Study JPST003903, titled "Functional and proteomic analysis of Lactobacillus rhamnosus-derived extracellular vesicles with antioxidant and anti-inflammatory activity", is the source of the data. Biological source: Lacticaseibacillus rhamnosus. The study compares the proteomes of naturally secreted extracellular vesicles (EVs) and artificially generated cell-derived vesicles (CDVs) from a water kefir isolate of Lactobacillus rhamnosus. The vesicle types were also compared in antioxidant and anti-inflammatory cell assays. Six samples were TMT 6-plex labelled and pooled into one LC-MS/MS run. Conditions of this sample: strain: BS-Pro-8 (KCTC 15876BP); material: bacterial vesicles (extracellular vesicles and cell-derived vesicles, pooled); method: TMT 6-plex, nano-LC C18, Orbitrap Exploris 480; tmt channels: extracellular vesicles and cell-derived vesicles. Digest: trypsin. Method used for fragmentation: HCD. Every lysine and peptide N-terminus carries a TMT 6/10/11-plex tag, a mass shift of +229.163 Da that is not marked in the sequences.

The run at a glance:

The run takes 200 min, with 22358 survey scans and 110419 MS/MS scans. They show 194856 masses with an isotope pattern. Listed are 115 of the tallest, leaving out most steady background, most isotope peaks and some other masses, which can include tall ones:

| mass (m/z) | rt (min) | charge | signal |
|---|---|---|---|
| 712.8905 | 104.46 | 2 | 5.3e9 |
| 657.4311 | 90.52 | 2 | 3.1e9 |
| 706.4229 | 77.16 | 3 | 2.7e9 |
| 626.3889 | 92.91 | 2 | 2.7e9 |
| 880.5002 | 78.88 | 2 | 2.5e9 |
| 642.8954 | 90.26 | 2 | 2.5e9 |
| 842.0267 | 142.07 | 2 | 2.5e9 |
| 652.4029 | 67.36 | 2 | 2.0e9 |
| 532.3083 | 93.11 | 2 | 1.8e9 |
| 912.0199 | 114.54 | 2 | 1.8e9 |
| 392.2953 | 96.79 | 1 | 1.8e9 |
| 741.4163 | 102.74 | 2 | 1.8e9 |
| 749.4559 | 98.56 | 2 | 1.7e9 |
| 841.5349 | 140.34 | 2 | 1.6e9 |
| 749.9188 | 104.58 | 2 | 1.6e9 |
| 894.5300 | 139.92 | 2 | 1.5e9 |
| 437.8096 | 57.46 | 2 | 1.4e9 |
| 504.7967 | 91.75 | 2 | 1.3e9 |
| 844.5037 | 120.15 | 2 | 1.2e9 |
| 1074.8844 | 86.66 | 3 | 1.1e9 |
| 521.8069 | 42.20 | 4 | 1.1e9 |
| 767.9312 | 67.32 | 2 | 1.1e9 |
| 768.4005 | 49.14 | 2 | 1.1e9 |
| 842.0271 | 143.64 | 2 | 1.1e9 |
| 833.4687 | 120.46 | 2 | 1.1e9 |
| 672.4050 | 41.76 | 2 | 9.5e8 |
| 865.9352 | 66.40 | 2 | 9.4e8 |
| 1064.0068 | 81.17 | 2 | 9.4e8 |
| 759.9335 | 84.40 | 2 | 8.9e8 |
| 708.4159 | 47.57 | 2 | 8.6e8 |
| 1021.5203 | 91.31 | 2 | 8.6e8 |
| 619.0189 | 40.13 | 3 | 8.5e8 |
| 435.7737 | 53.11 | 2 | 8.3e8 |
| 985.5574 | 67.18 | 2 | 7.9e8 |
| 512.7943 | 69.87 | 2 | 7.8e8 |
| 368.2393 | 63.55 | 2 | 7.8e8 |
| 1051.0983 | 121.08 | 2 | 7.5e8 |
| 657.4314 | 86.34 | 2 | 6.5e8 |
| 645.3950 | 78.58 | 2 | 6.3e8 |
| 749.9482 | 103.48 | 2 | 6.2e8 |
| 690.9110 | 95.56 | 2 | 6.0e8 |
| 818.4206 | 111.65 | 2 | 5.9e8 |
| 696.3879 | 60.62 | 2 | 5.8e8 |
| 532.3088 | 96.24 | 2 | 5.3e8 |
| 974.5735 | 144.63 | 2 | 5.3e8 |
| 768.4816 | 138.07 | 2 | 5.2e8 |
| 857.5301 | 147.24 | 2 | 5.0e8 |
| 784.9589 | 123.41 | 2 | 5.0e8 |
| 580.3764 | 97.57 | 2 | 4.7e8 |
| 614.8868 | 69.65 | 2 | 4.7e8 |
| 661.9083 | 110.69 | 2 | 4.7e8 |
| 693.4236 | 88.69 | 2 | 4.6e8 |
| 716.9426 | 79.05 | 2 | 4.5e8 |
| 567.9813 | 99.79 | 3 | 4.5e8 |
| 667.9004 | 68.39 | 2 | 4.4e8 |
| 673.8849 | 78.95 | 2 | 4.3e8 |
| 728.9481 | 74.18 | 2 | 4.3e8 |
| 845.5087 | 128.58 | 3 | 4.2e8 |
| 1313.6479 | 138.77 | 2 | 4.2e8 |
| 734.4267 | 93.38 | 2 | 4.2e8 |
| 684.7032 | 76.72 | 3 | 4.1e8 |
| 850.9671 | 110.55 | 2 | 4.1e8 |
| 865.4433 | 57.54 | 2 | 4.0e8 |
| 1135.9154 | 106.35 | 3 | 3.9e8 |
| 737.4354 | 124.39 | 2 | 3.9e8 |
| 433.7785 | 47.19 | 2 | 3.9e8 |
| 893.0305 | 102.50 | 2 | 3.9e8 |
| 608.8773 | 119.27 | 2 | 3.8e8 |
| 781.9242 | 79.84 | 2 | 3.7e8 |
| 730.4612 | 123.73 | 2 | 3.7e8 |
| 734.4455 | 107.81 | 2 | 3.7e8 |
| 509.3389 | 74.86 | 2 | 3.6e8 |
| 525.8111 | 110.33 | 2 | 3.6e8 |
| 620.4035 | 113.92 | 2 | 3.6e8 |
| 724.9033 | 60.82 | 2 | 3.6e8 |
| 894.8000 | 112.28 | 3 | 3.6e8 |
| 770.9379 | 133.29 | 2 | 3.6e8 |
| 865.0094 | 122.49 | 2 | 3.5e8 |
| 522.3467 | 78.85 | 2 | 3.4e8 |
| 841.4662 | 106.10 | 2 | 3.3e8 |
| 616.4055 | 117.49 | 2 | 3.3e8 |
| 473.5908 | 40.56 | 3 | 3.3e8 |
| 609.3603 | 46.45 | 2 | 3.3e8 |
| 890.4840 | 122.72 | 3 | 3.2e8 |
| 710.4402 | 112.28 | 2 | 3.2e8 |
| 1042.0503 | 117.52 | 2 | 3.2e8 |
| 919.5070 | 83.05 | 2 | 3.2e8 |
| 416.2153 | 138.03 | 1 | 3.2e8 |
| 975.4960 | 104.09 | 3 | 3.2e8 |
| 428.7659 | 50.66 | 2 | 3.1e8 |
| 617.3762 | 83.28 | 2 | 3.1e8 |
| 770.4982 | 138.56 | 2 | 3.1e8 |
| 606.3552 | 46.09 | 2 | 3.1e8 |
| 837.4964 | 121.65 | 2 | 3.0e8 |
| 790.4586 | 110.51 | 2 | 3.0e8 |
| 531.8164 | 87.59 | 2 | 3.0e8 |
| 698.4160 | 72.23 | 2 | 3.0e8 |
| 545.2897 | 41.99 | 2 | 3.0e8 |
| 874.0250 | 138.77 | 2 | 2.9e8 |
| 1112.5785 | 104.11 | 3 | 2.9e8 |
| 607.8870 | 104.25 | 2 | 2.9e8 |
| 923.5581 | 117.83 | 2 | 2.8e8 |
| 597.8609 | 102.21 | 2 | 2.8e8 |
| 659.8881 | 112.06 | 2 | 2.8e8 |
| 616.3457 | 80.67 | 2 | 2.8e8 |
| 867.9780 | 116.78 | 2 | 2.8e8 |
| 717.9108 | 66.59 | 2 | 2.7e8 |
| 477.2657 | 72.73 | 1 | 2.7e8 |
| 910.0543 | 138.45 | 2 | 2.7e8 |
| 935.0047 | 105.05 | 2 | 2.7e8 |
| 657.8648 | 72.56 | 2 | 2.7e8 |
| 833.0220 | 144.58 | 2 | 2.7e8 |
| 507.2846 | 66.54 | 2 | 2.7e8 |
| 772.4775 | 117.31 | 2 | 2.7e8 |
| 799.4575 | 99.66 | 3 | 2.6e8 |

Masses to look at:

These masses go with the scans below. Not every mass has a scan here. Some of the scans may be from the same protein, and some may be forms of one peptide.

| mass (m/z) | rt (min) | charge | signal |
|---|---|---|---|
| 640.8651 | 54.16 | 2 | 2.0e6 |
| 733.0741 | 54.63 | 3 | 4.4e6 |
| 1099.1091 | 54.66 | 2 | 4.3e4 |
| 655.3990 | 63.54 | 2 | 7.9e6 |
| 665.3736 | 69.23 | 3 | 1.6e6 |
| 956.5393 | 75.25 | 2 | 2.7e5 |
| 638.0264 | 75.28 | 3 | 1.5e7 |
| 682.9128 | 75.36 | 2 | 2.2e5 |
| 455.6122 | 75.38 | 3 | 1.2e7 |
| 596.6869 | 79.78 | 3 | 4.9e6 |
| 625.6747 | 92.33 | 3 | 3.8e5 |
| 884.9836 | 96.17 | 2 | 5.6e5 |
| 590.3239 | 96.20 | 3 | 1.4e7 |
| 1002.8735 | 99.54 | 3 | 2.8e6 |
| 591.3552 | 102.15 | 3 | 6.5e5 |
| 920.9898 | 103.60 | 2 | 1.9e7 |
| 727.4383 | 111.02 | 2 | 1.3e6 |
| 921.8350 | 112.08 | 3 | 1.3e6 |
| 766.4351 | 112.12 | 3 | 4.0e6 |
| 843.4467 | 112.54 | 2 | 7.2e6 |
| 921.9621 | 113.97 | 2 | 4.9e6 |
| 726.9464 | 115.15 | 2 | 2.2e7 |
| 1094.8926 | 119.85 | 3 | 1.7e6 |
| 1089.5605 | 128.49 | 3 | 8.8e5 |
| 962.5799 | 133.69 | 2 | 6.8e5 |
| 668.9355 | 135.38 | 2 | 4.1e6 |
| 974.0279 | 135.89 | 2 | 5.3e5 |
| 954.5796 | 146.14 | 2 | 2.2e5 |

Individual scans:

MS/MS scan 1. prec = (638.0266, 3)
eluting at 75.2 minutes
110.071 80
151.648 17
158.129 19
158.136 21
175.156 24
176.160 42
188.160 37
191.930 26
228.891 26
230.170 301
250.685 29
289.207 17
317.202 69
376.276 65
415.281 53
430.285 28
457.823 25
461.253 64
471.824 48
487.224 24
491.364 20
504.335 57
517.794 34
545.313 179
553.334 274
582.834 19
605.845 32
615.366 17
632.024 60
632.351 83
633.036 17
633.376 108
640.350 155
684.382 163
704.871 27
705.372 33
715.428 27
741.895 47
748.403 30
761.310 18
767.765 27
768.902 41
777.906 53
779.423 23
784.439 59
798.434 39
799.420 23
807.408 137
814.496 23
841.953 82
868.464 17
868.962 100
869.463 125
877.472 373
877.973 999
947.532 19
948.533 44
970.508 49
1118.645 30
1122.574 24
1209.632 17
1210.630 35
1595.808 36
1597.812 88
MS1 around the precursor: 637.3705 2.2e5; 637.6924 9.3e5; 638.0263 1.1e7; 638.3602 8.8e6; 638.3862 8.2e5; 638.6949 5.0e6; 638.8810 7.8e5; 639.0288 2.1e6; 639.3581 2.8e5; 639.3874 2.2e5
Explained peaks: y1 +K 376.276, y2 +Q 504.335, y3 +E 633.376, y4 +D 748.403, y5^2 +K 553.334, y7^2 +FD 684.382, y8^2 +D 741.895, y9^2 +I 798.434, b1 +S 317.202, b2 +I 430.285, b3 +D 545.313, b5 +FD 807.408, b6^2 +K 582.834, b7^2 +D 640.350, b8^2 +E 704.871, b9^2 +Q 768.902, y3-18 615.366, a1 289.207, precursor-18^3 632.024, precursor-17^3 632.351, whole tag 230.170, b8^2 13C 705.372
Top hit: SIDFDKDEQK
Certainty: confident

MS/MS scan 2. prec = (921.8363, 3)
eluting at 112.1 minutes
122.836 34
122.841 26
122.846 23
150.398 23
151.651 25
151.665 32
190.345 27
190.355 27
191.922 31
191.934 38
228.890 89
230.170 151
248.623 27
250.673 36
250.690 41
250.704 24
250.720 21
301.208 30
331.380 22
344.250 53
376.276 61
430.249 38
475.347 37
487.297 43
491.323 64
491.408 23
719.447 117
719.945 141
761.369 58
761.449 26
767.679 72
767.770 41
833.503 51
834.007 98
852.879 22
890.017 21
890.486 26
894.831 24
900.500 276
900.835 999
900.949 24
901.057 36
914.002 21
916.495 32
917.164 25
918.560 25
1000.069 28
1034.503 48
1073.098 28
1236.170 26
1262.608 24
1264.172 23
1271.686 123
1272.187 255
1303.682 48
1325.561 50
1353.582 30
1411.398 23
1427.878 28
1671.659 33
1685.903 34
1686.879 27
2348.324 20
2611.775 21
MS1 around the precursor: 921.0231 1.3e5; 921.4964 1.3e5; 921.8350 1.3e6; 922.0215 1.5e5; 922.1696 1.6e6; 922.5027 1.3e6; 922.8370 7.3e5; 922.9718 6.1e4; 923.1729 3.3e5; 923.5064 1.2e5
Explained peaks: y1 +K 376.276, y2 +V 475.347, y9^2 719.447, y11^2 +LD 833.503, y14^2 +FAD 1000.069, b1 +A 301.208, b2 +E 430.249, b8-64 1034.503, b10-64 1262.608, precursor-64^3 900.500, whole tag 230.170, y9^2 13C 719.945, y11^2 13C 834.007
Top hit: AETM(ox)SFADLDKYGSVQAVK
Certainty: fairly confident

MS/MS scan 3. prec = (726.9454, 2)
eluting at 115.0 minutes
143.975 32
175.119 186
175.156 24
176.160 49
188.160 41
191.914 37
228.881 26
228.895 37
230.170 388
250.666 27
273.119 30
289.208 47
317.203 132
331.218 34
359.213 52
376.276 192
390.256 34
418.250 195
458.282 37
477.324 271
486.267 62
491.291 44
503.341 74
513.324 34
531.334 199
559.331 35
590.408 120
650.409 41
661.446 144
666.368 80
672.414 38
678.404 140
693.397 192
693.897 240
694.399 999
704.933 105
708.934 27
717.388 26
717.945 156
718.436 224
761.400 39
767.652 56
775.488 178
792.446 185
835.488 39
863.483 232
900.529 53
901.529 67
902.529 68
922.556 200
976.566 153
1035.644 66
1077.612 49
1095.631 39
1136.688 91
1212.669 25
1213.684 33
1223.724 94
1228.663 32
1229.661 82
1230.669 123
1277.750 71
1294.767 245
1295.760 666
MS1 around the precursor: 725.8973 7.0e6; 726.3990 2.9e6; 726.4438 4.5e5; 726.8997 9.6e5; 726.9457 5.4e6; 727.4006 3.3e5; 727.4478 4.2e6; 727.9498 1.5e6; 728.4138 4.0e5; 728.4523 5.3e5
Explained peaks: y1 +K 376.276, y2 +T 477.324, y3 +I 590.408, y4 +A 661.446, y5 +N 775.488, y6 +F 922.556, y7 +L 1035.644, y8 +T 1136.688, b1 +S 317.203, b2 +T 418.250, b3 +L 531.334, b4 +F 678.404, b5 +N 792.446, b6 +A 863.483, b7 +I 976.566, b8 +T 1077.612, b3-18 513.324, a1 289.208, a2 390.256, a3 503.341, a4 650.409, a6 835.488, precursor-18^2 717.945, precursor-17^2 718.436, whole tag 230.170
Top hit: STLFNAITK
Certainty: confident

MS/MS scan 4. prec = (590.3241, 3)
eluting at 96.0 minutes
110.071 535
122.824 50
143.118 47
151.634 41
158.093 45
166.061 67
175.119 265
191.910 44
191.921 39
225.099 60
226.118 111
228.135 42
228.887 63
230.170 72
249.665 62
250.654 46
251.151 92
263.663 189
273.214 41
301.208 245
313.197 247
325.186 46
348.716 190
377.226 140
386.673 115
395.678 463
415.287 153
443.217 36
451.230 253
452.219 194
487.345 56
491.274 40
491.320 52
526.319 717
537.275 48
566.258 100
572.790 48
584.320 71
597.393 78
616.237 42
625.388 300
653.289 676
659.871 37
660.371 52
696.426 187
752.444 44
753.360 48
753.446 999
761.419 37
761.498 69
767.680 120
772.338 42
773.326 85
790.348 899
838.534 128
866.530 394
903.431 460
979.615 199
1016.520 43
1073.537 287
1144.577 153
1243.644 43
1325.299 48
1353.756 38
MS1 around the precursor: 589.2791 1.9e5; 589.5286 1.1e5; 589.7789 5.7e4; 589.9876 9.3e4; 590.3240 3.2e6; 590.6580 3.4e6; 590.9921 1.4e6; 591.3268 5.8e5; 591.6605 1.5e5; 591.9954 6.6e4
Explained peaks: y1 +R 175.119, y3 +FE 451.230, y3^2 226.118, y4 +D 566.258, y5 +S 653.289, y6 +H 790.348, y6^2 395.678, y7 +I 903.431, y7^2 452.219, y8 +I 1016.520, y9 +G 1073.537, y9^2 537.275, y10 +A 1144.577, y10^2 572.790, y11 +V 1243.644, b1 +A 301.208, b3 +PQ 526.319, b4 +V 625.388, b5 +A 696.426, b6 +G 753.446, b7 +I 866.530, b8 +I 979.615, b11^2 +HSD 659.871, y1-17 158.093, y6-18 772.338, y6-17 773.326, y6-18^2 386.673, y7-18^2 443.217, a1 273.214, a4 597.393, a7 838.534, precursor-18^3 584.320, internal HS 225.099, internal QV 228.135, internal IH 251.151, internal PQV 325.186, Imm-H 110.071, whole tag 230.170, b11^2 13C 660.371
Top hit: APQVAGIIHSDFER
Certainty: confident

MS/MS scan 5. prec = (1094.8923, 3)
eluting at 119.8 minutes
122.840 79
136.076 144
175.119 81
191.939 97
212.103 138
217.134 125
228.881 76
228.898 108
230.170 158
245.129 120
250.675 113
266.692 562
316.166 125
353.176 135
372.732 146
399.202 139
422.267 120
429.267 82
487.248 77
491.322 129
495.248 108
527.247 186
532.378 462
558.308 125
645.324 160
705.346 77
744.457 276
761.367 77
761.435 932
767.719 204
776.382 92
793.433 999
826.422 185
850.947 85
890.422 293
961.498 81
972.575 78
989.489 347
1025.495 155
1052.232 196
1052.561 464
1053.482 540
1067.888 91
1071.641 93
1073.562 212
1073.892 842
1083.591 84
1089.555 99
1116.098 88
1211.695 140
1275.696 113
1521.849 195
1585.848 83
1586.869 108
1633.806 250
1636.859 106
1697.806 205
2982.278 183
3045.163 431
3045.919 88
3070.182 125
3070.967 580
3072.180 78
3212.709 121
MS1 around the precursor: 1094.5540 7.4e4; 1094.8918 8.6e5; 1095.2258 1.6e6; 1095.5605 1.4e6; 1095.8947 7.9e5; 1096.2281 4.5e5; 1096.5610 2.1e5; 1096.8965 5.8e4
Explained peaks: y1 +R 175.119, y2 +K 532.378, y2^2 266.692, y4 +PD 744.457, y4^2 372.732, y5^2 +V 422.267, y6 +E 972.575, y7 +V 1071.641, y9 +GM(ox) 1275.696, y12 +PNV 1585.848, y12^2 793.433, y13^2 +D 850.947, b3 +AGA 429.267, b4 +E 558.308, b5 +M(ox) 705.346, b6 +A 776.382, b7 +N 890.422, b8 +Y 1053.482, b14 1697.806, y9-64 1211.695, y12-64^2 761.435, b7-64 826.422, b8-64 989.489, b14-64 1633.806, a8 1025.495, precursor-64^3 1073.562, internal PFA 316.166, internal PFATID 645.324, Imm-Y 136.076, whole tag 230.170
Top hit: AGAEM(ox)ANYPFATIDPNVGM(ox)VEVPDKR
Certainty: confident

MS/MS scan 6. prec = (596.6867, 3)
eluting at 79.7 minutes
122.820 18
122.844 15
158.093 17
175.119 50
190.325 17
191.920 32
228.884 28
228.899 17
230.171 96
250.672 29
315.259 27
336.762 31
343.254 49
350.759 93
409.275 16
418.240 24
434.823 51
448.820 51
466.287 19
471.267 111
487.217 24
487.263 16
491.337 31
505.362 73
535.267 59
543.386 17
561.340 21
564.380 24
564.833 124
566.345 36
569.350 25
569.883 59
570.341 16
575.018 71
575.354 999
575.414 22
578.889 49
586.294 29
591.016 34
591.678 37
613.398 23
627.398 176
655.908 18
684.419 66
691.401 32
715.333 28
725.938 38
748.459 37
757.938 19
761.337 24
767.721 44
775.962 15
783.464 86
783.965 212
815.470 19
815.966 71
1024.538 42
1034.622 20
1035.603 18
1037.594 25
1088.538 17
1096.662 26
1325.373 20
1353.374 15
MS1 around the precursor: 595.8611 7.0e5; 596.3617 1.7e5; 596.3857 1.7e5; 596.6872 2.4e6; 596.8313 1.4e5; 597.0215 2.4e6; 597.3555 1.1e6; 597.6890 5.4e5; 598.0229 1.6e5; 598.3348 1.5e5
Explained peaks: y1 +R 175.119, y5 535.267, y10 1088.538, b1 +I 343.254, b2^2 +K 350.759, b4^2 +PV 448.820, b5^2 +L 505.362, b6^2 +E 569.883, b7^2 +N(deam) 627.398, b8^2 +G 655.908, b9^2 +G 684.419, b10^2 +M(ox) 757.938, y1-17 158.093, y5-64 471.267, y6-64 586.294, y7-64 715.333, y10-64 1024.538, a1 315.259, precursor-64^3 575.354, precursor-17^3 591.016, whole tag 230.171
Top hit: IKPVLEN(deam)GGM(ox)VR
Certainty: confident

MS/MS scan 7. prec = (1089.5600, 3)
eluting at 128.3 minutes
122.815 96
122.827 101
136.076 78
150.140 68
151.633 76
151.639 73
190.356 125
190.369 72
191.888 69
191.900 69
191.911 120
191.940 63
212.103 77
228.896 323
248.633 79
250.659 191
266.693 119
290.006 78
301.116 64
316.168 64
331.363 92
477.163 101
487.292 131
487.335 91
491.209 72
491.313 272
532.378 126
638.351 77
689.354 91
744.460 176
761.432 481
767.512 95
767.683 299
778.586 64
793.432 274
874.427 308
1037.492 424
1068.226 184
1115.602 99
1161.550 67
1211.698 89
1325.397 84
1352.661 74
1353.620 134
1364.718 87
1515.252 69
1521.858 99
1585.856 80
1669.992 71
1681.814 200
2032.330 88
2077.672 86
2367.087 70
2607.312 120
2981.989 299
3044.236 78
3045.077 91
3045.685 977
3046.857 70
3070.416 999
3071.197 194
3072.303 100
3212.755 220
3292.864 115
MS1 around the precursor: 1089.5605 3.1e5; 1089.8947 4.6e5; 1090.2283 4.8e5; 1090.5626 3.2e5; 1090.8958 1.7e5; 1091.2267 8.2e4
Against scan 5, the neutral mass is about 16.00 Da lighter. Recurring here: that scan's y2, y2^2, y4, y12 and y12^2. Moved by the same mass: scan 5's b5 to 689.354, b7 to 874.427, b8 to 1037.492, b14 to 1681.814.
Explained peaks: y2 +KR 532.378, y2^2 266.693, y4 +PD 744.460, y9^2 638.351, y12 +PNV 1585.856, y12^2 793.432, y18^2 1115.602, b5 689.354, b7 +AN 874.427, b8 +Y 1037.492, b11 +PFA 1352.661, b14 +TID 1681.814, y9-64 1211.698, y12-64 1521.858, y12-64^2 761.432, precursor-64^3 1068.226, internal PFA 316.168, Imm-Y 136.076
Top hit: AGAEMANYPFATIDPNVGM(ox)VEVPDKR
Certainty: fairly confident

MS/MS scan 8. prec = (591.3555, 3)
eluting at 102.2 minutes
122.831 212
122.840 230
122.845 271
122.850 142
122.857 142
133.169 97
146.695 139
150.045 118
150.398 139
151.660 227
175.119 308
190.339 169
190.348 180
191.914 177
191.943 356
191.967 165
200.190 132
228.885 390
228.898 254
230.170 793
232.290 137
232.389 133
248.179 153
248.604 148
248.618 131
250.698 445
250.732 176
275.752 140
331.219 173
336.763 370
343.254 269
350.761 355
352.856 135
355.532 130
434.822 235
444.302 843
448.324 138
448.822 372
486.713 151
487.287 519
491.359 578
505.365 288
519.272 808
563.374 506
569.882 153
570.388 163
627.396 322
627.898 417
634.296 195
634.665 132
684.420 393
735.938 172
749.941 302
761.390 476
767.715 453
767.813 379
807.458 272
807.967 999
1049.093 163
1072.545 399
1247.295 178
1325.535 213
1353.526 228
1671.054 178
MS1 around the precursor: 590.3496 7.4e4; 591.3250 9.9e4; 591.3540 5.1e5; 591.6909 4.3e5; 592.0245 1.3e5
Against scan 6, the neutral mass is about 15.99 Da lighter. Recurring here: that scan's b1, b2^2, b4^2, b5^2, b6^2, b7^2, b9^2 and y1. Moved by the same mass, divided by the ion's charge: scan 6's b10^2 to 749.941, y5 to 519.272, y10 to 1072.545.
Explained peaks: y1 +R 175.119, y5 519.272, y6 +N(deam) 634.296, y10 1072.545, b1 +I 343.254, b2^2 +K 350.761, b4^2 +PV 448.822, b5^2 +L 505.365, b6^2 +E 569.882, b7^2 +N(deam) 627.396, b9^2 +GG 684.420, b10^2 +M 749.941, whole tag 230.170, b6^2 13C 570.388, b7^2 13C 627.898
Top hit: IKPVLEN(deam)GGMVR
Certainty: confident

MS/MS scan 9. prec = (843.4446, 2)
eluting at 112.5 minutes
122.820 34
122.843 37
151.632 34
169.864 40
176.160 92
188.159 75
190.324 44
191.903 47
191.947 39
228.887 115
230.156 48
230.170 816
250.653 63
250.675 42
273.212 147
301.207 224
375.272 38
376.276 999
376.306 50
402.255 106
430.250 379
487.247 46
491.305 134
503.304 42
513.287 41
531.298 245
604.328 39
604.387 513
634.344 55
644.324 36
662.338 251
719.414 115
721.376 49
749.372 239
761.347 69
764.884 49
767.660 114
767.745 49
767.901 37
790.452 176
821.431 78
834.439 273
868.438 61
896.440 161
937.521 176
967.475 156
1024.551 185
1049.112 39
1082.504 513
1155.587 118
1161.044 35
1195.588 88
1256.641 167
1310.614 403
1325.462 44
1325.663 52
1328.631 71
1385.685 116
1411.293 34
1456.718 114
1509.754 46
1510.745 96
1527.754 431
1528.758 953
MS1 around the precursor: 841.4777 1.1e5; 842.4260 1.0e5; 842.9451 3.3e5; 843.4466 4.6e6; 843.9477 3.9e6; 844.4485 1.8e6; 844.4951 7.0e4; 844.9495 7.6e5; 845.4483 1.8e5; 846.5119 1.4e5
Against scan 2, this peptide measures about 1077.61 Da lighter. The peaks in common include that scan's b1, b2 and y1.
Explained peaks: y1 +K 376.276, y2 +D 491.305, y3 +L 604.387, y4 +D 719.414, y5 +A 790.452, y6 +F 937.521, y7 +S 1024.551, y8 +M 1155.587, y9 +T 1256.641, y10 +E 1385.685, b1 +A 301.207, b2 +E 430.250, b3 +T 531.298, b4 +M 662.338, b5 +S 749.372, b6 +F 896.440, b7 +A 967.475, b8 +D 1082.504, b9 +L 1195.588, b10 +D 1310.614, b3-18 513.287, b4-18 644.324, a1 273.212, a2 402.255, a3 503.304, a4 634.344, a5 721.376, precursor-18^2 834.439, whole tag 230.170
Top hit: AETMSFADLDK
Certainty: confident

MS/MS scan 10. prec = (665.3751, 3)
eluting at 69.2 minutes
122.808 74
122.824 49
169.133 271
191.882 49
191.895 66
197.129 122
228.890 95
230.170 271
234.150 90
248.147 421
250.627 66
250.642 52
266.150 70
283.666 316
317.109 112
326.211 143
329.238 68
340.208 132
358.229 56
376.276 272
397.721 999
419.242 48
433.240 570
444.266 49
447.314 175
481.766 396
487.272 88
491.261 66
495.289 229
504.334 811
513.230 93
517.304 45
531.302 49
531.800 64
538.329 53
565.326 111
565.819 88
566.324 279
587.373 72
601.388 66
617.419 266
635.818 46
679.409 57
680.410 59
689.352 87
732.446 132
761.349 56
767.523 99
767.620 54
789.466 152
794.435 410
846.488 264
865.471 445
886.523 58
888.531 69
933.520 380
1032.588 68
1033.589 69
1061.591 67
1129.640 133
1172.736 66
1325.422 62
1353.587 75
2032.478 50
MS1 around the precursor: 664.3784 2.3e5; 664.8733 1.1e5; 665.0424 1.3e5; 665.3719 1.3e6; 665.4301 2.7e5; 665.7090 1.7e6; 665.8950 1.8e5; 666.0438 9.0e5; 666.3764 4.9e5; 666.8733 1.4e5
Explained peaks: y1 +K 376.276, y2 +A 447.314, y3 +G 504.334, y4 +I 617.419, y5 +D 732.446, y6 +G 789.466, y7 +G 846.488, y8 +S 933.520, y9 +V 1032.588, y10 +P 1129.640, y10^2 565.326, b2 +GA 358.229, b3 +H 495.289, b3^2 248.147, b4 +A 566.324, b4^2 283.666, b5 +I 679.409, b5^2 340.208, b6 +D 794.435, b6^2 397.721, b7 +A 865.471, b7^2 433.240, b8^2 +P 481.766, b9 +V 1061.591, b9^2 531.302, b13^2 689.352, a4 538.329, internal PV-28 169.133, internal PV 197.129, internal SGGD 317.109, internal PVSGGD 513.230, whole tag 230.170, b9^2 13C 531.800, y9 13C 1033.589
Top hit: GAHAIDAPVSGGDIGAK
Certainty: confident

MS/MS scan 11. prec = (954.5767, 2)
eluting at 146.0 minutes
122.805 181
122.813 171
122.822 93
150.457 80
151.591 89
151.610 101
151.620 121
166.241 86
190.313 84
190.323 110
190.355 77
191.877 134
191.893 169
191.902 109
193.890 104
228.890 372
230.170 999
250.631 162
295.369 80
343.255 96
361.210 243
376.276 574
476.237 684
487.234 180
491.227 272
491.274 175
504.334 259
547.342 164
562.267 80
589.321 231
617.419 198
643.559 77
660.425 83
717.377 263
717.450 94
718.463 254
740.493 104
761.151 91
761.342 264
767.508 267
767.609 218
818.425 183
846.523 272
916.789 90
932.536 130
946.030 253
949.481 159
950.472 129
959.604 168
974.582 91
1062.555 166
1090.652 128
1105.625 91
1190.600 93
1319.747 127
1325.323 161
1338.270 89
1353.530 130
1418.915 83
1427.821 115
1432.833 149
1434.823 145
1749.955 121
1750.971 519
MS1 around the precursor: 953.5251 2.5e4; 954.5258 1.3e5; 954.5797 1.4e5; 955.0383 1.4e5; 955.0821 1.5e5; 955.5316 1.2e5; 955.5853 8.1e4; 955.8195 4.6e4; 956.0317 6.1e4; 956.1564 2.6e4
Explained peaks: y1 +K 376.276, y9 1090.652, b1 +L 343.255, b3 +GF 547.342, b4 +I 660.425, b5 +G 717.450, b8 +TGV 974.582, b9 +M 1105.625, whole tag 230.170
Top hit: LGFIGTGVMGTGIVK
Certainty: fairly confident

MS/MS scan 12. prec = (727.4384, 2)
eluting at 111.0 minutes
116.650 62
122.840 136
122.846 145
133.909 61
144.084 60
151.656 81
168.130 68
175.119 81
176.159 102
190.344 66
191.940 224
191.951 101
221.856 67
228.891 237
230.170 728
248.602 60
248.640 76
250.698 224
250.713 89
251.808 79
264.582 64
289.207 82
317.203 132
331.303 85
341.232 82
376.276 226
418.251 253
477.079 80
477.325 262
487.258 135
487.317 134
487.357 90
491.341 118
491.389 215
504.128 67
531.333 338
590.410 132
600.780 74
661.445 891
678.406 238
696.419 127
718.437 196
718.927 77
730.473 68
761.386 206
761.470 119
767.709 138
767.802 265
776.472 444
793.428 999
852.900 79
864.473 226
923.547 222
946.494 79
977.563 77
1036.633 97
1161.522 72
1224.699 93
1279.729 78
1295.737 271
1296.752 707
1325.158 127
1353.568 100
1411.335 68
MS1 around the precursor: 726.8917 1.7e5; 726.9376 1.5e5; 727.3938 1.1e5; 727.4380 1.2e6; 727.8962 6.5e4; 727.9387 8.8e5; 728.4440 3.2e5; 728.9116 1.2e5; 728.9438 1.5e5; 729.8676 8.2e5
Against scan 3, this peptide measures about 0.99 Da heavier. The peaks in common include that scan's b1, b2, b3, b4, y1, y2, y3 and y4. Moved by the same mass: scan 3's b5 to 793.428, b6 to 864.473, b7 to 977.563, y5 to 776.472, y6 to 923.547.
Explained peaks: y1 +K 376.276, y2 +T 477.325, y3 +I 590.410, y4 +A 661.445, y5 +N(deam) 776.472, y6 +F 923.547, y7 +L 1036.633, b1 +S 317.203, b2 +T 418.251, b3 +L 531.333, b4 +F 678.406, b5 +N(deam) 793.428, b6 +A 864.473, b7 +I 977.563, a1 289.207, precursor-18^2 718.437, precursor-17^2 718.927, whole tag 230.170
Top hit: STLFN(deam)AITK
Certainty: confident

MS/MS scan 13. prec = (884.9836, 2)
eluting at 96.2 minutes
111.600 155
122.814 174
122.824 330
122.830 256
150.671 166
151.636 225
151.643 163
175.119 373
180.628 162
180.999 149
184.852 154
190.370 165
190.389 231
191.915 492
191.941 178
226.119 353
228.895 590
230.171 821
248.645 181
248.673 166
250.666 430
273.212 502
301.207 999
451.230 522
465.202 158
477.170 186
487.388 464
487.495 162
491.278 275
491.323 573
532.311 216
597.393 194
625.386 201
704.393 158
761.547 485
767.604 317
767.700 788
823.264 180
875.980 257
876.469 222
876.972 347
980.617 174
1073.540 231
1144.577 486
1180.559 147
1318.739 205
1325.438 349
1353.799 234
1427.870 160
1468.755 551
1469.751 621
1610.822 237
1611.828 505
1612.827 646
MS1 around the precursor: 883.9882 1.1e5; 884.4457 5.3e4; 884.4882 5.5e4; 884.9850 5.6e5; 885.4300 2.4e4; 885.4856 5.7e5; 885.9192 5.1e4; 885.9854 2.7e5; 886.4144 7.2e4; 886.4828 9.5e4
The same neutral mass as scan 4, at another charge and at about the same time. Recurring here: that scan's b1, b4, y1, y3, y9 and y10.
Explained peaks: y1 +R 175.119, y3 +FE 451.230, y9 1073.540, y10 +A 1144.577, y13 +PQV 1468.755, b1 +A 301.207, b4 +PQV 625.386, b11 1318.739, a1 273.212, a4 597.393, precursor-18^2 875.980, precursor-17^2 876.469, whole tag 230.171, precursor-17^2 13C 876.972, y13 13C 1469.751
Top hit: APQVAGIIHSDFER
Certainty: fairly confident

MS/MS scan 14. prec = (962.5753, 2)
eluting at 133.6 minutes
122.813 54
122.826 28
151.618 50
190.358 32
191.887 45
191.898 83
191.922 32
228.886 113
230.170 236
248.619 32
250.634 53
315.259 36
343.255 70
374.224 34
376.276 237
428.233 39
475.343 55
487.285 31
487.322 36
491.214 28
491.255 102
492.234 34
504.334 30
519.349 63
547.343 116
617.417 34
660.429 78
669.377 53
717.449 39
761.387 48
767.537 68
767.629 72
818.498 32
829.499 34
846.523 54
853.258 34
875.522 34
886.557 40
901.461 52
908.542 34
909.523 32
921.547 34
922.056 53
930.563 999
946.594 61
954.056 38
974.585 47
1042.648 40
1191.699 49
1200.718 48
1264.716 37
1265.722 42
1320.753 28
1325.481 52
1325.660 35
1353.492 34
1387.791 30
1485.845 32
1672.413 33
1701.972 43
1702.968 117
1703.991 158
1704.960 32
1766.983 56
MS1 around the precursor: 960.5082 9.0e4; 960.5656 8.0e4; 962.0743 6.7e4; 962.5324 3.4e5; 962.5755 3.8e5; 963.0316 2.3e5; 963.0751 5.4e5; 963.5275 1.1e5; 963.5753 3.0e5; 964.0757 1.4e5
Compared with scan 11, this peptide measures about 16.00 Da heavier. Shared peaks include scan 11's b1, b3, b4, b5, b8 and y1.
Explained peaks: y1 +K 376.276, y2 +V 475.343, y11 1264.716, b1 +L 343.255, b3 +GF 547.343, b4 +I 660.429, b5 +G 717.449, b6 +T 818.498, b7 +G 875.522, b8 +V 974.585, y7-64 886.557, y9-64 1042.648, y11-64 1200.718, a1 315.259, a3 519.349, a8 946.594, precursor-17^2 954.056, whole tag 230.170, y11 13C 1265.722
Top hit: LGFIGTGVM(ox)GTGIVK
Certainty: confident

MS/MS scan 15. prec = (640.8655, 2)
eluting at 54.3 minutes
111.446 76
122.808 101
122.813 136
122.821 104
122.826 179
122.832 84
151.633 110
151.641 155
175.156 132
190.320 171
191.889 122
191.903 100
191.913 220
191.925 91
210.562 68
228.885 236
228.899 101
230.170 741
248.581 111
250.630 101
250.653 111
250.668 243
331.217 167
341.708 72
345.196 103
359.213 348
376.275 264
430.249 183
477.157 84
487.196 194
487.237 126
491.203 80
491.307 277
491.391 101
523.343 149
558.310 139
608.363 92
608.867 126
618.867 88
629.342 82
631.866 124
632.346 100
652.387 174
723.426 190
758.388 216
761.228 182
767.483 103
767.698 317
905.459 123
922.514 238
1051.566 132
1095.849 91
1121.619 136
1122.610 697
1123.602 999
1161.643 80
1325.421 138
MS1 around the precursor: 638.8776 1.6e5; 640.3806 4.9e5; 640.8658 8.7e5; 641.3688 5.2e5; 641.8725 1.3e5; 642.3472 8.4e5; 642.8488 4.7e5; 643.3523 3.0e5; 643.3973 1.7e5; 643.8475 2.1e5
Explained peaks: y1 +K 376.275, y2 +F 523.343, y3 +E 652.387, y4 +A 723.426, y6 +AQ 922.514, b1 +E 359.213, b2 +A 430.249, b3 +Q 558.310, b4 +A 629.342, b5 +E 758.388, b6 +F 905.459, a1 331.217, precursor-18^2 631.866, precursor-17^2 632.346, whole tag 230.170
Top hit: EAQAEFK
Certainty: confident

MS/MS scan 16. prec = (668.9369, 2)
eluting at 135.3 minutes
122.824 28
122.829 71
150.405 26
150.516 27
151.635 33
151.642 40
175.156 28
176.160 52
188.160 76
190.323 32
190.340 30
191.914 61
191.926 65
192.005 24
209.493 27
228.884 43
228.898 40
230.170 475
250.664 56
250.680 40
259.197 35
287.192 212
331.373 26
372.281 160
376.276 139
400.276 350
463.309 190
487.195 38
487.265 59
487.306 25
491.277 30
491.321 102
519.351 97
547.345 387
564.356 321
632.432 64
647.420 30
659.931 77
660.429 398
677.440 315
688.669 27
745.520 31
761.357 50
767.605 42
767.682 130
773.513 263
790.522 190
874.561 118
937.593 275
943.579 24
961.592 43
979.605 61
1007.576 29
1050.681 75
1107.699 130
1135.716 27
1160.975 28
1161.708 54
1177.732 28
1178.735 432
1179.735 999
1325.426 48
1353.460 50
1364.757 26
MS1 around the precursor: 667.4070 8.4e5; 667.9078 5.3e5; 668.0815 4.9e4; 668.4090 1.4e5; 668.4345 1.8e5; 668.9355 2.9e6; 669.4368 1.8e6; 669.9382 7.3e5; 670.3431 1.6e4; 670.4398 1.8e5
Explained peaks: y1 +K 376.276, y2 +S 463.309, y3 +T 564.356, y4 +L 677.440, y5 +L 790.522, y6 +F 937.593, y7 +L 1050.681, b1 +G 287.192, b2 +L 400.276, b3 +F 547.345, b4 +L 660.429, b5 +L 773.513, b6 +T 874.561, b7 +S 961.592, b7-18 943.579, a1 259.197, a2 372.281, a3 519.351, a4 632.432, a5 745.520, precursor-18^2 659.931, whole tag 230.170
Top hit: GLFLLTSK
Certainty: confident

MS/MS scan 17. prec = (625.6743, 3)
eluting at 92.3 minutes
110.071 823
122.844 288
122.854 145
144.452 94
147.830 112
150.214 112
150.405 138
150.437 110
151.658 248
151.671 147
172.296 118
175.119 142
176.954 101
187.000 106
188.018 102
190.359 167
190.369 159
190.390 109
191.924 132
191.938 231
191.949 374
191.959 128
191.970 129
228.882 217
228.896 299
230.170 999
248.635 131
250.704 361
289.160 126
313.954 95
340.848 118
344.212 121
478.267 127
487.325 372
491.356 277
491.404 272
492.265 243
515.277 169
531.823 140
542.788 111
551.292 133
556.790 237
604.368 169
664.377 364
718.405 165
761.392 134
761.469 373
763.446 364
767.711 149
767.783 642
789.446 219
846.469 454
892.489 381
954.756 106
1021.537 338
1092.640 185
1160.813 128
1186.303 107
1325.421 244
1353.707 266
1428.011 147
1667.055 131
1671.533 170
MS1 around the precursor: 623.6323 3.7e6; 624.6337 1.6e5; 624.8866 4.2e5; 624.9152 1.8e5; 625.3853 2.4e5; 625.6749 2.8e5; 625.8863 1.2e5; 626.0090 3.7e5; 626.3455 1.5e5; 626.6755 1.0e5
Explained peaks: y1 +R 175.119, y2 +N 289.160, y4 +VY 551.292, y5 +I 664.377, y6 +V 763.446, y7 +E 892.489, y8^2 +H 515.277, b1 +N 344.212, b3 +FL 604.368, b4 +N 718.405, b5 +A 789.446, b6 +G 846.469, b7^2 +H 492.265, b8^2 +E 556.790, Imm-H 110.071, whole tag 230.170
Top hit: NFLNAGHEVIVYNR
Certainty: confident

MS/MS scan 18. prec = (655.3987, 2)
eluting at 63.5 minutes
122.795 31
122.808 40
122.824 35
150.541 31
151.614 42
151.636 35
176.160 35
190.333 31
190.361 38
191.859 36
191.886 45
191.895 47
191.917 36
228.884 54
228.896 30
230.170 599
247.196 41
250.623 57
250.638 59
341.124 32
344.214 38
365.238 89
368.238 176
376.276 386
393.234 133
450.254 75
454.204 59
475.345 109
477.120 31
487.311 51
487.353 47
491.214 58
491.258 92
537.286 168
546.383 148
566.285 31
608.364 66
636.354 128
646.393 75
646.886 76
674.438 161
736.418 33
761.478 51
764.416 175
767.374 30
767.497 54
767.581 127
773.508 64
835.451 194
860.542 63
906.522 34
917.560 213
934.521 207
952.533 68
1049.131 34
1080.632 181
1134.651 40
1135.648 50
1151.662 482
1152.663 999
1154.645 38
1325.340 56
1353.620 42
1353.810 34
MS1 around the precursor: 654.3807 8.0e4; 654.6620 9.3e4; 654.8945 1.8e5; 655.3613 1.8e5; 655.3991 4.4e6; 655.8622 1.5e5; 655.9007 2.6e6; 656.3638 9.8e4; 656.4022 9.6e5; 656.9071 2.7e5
Explained peaks: y1 +K 376.276, y2 +V 475.345, y3 +A 546.383, y4 +Q 674.438, y5 +V 773.508, y6 +S 860.542, y7 +G 917.560, b1 +Y 393.234, b2 +G 450.254, b3 +S 537.286, b4 +V 636.354, b5 +Q 764.416, b6 +A 835.451, b7 +V 934.521, a1 365.238, a4 608.364, a5 736.418, a7 906.522, precursor-18^2 646.393, precursor-17^2 646.886, whole tag 230.170
Top hit: YGSVQAVK
Certainty: confident

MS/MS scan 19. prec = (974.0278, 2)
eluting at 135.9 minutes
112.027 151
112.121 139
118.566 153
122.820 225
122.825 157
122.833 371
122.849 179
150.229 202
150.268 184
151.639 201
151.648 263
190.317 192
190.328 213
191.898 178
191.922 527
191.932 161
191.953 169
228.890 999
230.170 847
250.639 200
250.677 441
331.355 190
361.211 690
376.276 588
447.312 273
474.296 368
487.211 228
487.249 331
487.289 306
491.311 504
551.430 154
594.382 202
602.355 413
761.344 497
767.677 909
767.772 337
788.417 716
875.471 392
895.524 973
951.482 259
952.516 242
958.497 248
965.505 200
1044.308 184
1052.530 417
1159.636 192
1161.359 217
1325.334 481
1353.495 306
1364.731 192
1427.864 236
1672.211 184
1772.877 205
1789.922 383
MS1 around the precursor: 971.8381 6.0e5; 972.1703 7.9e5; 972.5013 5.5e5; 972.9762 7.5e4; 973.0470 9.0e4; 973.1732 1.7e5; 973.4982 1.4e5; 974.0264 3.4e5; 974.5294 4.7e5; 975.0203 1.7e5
Explained peaks: y1 +K 376.276, y2 +A 447.312, y3 +F 594.382, y6 +PGF 895.524, y8 +YT 1159.636, b1 +M 361.211, b2 +L 474.296, b3 +Q 602.355, b5 +AD 788.417, b6 +Y 951.482, b7 +T 1052.530, whole tag 230.170
Top hit: MLQADYTPGFFAK
Certainty: confident

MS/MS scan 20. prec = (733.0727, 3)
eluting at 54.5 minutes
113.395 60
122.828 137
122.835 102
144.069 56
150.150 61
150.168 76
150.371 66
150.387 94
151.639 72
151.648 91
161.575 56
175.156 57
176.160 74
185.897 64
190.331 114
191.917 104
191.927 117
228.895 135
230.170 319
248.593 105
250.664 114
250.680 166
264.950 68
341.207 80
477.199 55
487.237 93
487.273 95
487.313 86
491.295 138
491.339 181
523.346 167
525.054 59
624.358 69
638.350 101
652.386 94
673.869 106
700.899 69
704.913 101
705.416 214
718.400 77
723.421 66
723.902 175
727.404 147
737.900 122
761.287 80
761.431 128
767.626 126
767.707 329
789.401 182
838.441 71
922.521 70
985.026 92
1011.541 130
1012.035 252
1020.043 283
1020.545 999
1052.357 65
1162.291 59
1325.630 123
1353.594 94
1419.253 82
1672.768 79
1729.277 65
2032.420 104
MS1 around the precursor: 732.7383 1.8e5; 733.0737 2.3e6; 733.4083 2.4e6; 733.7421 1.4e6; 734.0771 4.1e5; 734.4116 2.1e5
Compared with scan 15, this peptide measures about 916.48 Da heavier. Shared peaks include scan 15's y2, y3, y4 and y6.
Explained peaks: y2 +FK 523.346, y3 +E 652.386, y4 +A 723.421, y6 +AQ 922.521, y8^2 +KE 704.913, b5 789.401, b7^2 +KE 638.350, b8^2 +A 673.869, b9^2 +Q 737.900, y4-18 705.416, precursor-17^3 727.404, whole tag 230.170
Top hit: TQTNDKEAQAEFK
Certainty: confident

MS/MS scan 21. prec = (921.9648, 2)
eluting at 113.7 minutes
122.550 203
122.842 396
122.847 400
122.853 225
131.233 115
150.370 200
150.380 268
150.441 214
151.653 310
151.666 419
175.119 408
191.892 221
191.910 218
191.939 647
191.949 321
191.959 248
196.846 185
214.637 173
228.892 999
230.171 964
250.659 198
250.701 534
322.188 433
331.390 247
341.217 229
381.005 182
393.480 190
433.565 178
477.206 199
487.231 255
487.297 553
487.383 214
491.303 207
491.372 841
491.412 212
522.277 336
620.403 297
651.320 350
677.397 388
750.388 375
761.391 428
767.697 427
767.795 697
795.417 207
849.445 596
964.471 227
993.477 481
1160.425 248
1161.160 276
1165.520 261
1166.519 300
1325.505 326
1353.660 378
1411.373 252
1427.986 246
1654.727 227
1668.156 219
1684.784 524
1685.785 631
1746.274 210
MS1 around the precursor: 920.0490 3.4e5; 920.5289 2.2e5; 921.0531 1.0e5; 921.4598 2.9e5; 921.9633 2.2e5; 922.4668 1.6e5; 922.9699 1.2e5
Explained peaks: y1 +R 175.119, y2 +F 322.188, y5 +IIE 677.397, y7 +GD 849.445, y8 +D 964.471, b2 +EY 522.277, b3 +E 651.320, b4 +V 750.388, b6 +QD 993.477, b8 +GD 1165.520, whole tag 230.171, b8 13C 1166.519
Top hit: EYEVQDGDIIEFR at M+1
Certainty: confident

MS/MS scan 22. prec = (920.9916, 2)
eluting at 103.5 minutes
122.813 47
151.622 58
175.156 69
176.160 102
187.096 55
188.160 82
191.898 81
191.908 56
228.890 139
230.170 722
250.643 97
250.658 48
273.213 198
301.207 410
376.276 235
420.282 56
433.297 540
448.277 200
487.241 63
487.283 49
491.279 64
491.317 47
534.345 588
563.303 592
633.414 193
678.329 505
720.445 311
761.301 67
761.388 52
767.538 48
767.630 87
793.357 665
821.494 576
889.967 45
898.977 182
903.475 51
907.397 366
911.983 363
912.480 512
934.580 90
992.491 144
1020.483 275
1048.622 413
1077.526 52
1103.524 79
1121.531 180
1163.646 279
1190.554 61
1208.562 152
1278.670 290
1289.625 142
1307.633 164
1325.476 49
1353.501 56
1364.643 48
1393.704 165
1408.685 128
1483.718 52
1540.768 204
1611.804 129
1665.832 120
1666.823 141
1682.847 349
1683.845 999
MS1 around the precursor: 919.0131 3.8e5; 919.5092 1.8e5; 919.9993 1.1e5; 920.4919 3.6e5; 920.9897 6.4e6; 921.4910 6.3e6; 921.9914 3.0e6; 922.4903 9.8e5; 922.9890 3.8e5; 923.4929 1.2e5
Explained peaks: y1 +K 376.276, y2 +G 433.297, y3 +T 534.345, y4 +V 633.414, y5 +S 720.445, y6 +T 821.494, y7 +I 934.580, y8 +N 1048.622, y9 +D 1163.646, y10 +D 1278.670, y11 +D 1393.704, y12 +F 1540.768, b1 +A 301.207, b2 +F 448.277, b3 +D 563.303, b4 +D 678.329, b5 +D 793.357, b6 +N 907.397, b7 +I 1020.483, b8 +T 1121.531, b9 +S 1208.562, b10 +V 1307.633, b11 +T 1408.685, b8-18 1103.524, b9-18 1190.554, b10-18 1289.625, a1 273.213, a2 420.282, a7 992.491, precursor-18^2 911.983, precursor-17^2 912.480, whole tag 230.170
Top hit: AFDDDNITSVTGK
Certainty: confident

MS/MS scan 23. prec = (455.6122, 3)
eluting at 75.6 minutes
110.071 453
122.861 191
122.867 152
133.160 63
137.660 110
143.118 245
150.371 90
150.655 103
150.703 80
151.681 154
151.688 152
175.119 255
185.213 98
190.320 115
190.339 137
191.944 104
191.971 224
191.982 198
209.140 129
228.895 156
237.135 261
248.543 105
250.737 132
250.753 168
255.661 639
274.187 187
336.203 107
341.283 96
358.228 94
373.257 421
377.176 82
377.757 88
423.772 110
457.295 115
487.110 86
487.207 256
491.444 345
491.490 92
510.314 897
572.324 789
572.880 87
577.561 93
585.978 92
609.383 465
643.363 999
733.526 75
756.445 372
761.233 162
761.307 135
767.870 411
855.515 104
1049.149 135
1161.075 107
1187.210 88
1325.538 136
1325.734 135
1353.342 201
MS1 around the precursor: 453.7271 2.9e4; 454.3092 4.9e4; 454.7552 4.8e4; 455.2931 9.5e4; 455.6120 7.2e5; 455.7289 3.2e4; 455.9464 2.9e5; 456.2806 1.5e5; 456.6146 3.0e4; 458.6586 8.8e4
Explained peaks: y1 +R 175.119, y2 +V 274.187, y3 +V 373.257, y4 +H 510.314, y4^2 255.661, y5 +V 609.383, b1 +Q 358.228, b2 +V 457.295, b3 +D 572.324, b4 +A 643.363, b5 +I 756.445, b6 +V 855.515, internal VH-28 209.140, internal VH 237.135, internal VHV 336.203, Imm-H 110.071
Top hit: QVDAIVHVVR
Certainty: confident

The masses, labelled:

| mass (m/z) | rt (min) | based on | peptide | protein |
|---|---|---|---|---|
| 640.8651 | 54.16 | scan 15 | EAQAEFK | ychF |
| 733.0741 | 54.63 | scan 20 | TQTNDKEAQAEFK | ychF |
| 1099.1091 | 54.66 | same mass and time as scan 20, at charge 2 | TQTNDKEAQAEFK | ychF |
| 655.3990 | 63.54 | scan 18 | YGSVQAVK | ychF |
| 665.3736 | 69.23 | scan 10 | GAHAIDAPVSGGDIGAK | NAD(P)-dependent oxidoreductase (A0A7Y7UI71) |
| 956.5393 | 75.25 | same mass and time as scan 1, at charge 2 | SIDFDKDEQK | ychF |
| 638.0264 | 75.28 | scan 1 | SIDFDKDEQK | ychF |
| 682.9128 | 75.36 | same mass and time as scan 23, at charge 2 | QVDAIVHVVR | ychF |
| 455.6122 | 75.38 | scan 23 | QVDAIVHVVR | ychF |
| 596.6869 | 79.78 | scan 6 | IKPVLEN(deam)GGM(ox)VR | ychF |
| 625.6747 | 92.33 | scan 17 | NFLNAGHEVIVYNR | NAD(P)-dependent oxidoreductase (A0A7Y7UI71) |
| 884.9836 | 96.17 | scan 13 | APQVAGIIHSDFER | ychF |
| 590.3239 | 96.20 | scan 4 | APQVAGIIHSDFER | ychF |
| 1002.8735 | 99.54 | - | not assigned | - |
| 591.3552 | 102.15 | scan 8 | IKPVLEN(deam)GGMVR | ychF |
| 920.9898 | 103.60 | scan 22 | AFDDDNITSVTGK | ychF |
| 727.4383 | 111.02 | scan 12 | STLFN(deam)AITK | ychF |
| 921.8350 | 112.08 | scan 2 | AETM(ox)SFADLDKYGSVQAVK | ychF |
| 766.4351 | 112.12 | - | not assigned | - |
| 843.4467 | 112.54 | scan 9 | AETMSFADLDK | ychF |
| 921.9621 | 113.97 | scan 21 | EYEVQDGDIIEFR at M+1 | ychF |
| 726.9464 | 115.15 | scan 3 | STLFNAITK | ychF |
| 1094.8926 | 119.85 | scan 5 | AGAEM(ox)ANYPFATIDPNVGM(ox)VEVPDKR | ychF |
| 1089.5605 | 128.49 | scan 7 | AGAEMANYPFATIDPNVGM(ox)VEVPDKR | ychF |
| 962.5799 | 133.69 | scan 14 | LGFIGTGVM(ox)GTGIVK | NAD(P)-dependent oxidoreductase (A0A7Y7UI71) |
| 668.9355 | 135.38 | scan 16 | GLFLLTSK | ychF |
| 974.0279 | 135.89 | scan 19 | MLQADYTPGFFAK | NAD(P)-dependent oxidoreductase (A0A7Y7UI71) |
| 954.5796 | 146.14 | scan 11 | LGFIGTGVMGTGIVK | NAD(P)-dependent oxidoreductase (A0A7Y7UI71) |

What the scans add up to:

- Scans 1, 2, 3, 4, 5, 6, 7, 8, 9, 12, 13, 15, 16, 18, 20, 21, 22 and 23: 14 peptides of Ribosome-binding ATPase YchF (ychF, A0A0D6U9B0). These scans cover residues 16-50, 96-118, 153-165, 170-191, 195-202, 306-319, 324-342 and 353-365 of its 368 residues.
- Scans 10, 11, 14, 17 and 19: 4 peptides of NAD(P)-dependent oxidoreductase (HWN39_04510, A0A7Y7UI71). These scans cover residues 6-34, 115-131 and 225-237 of its 293 residues.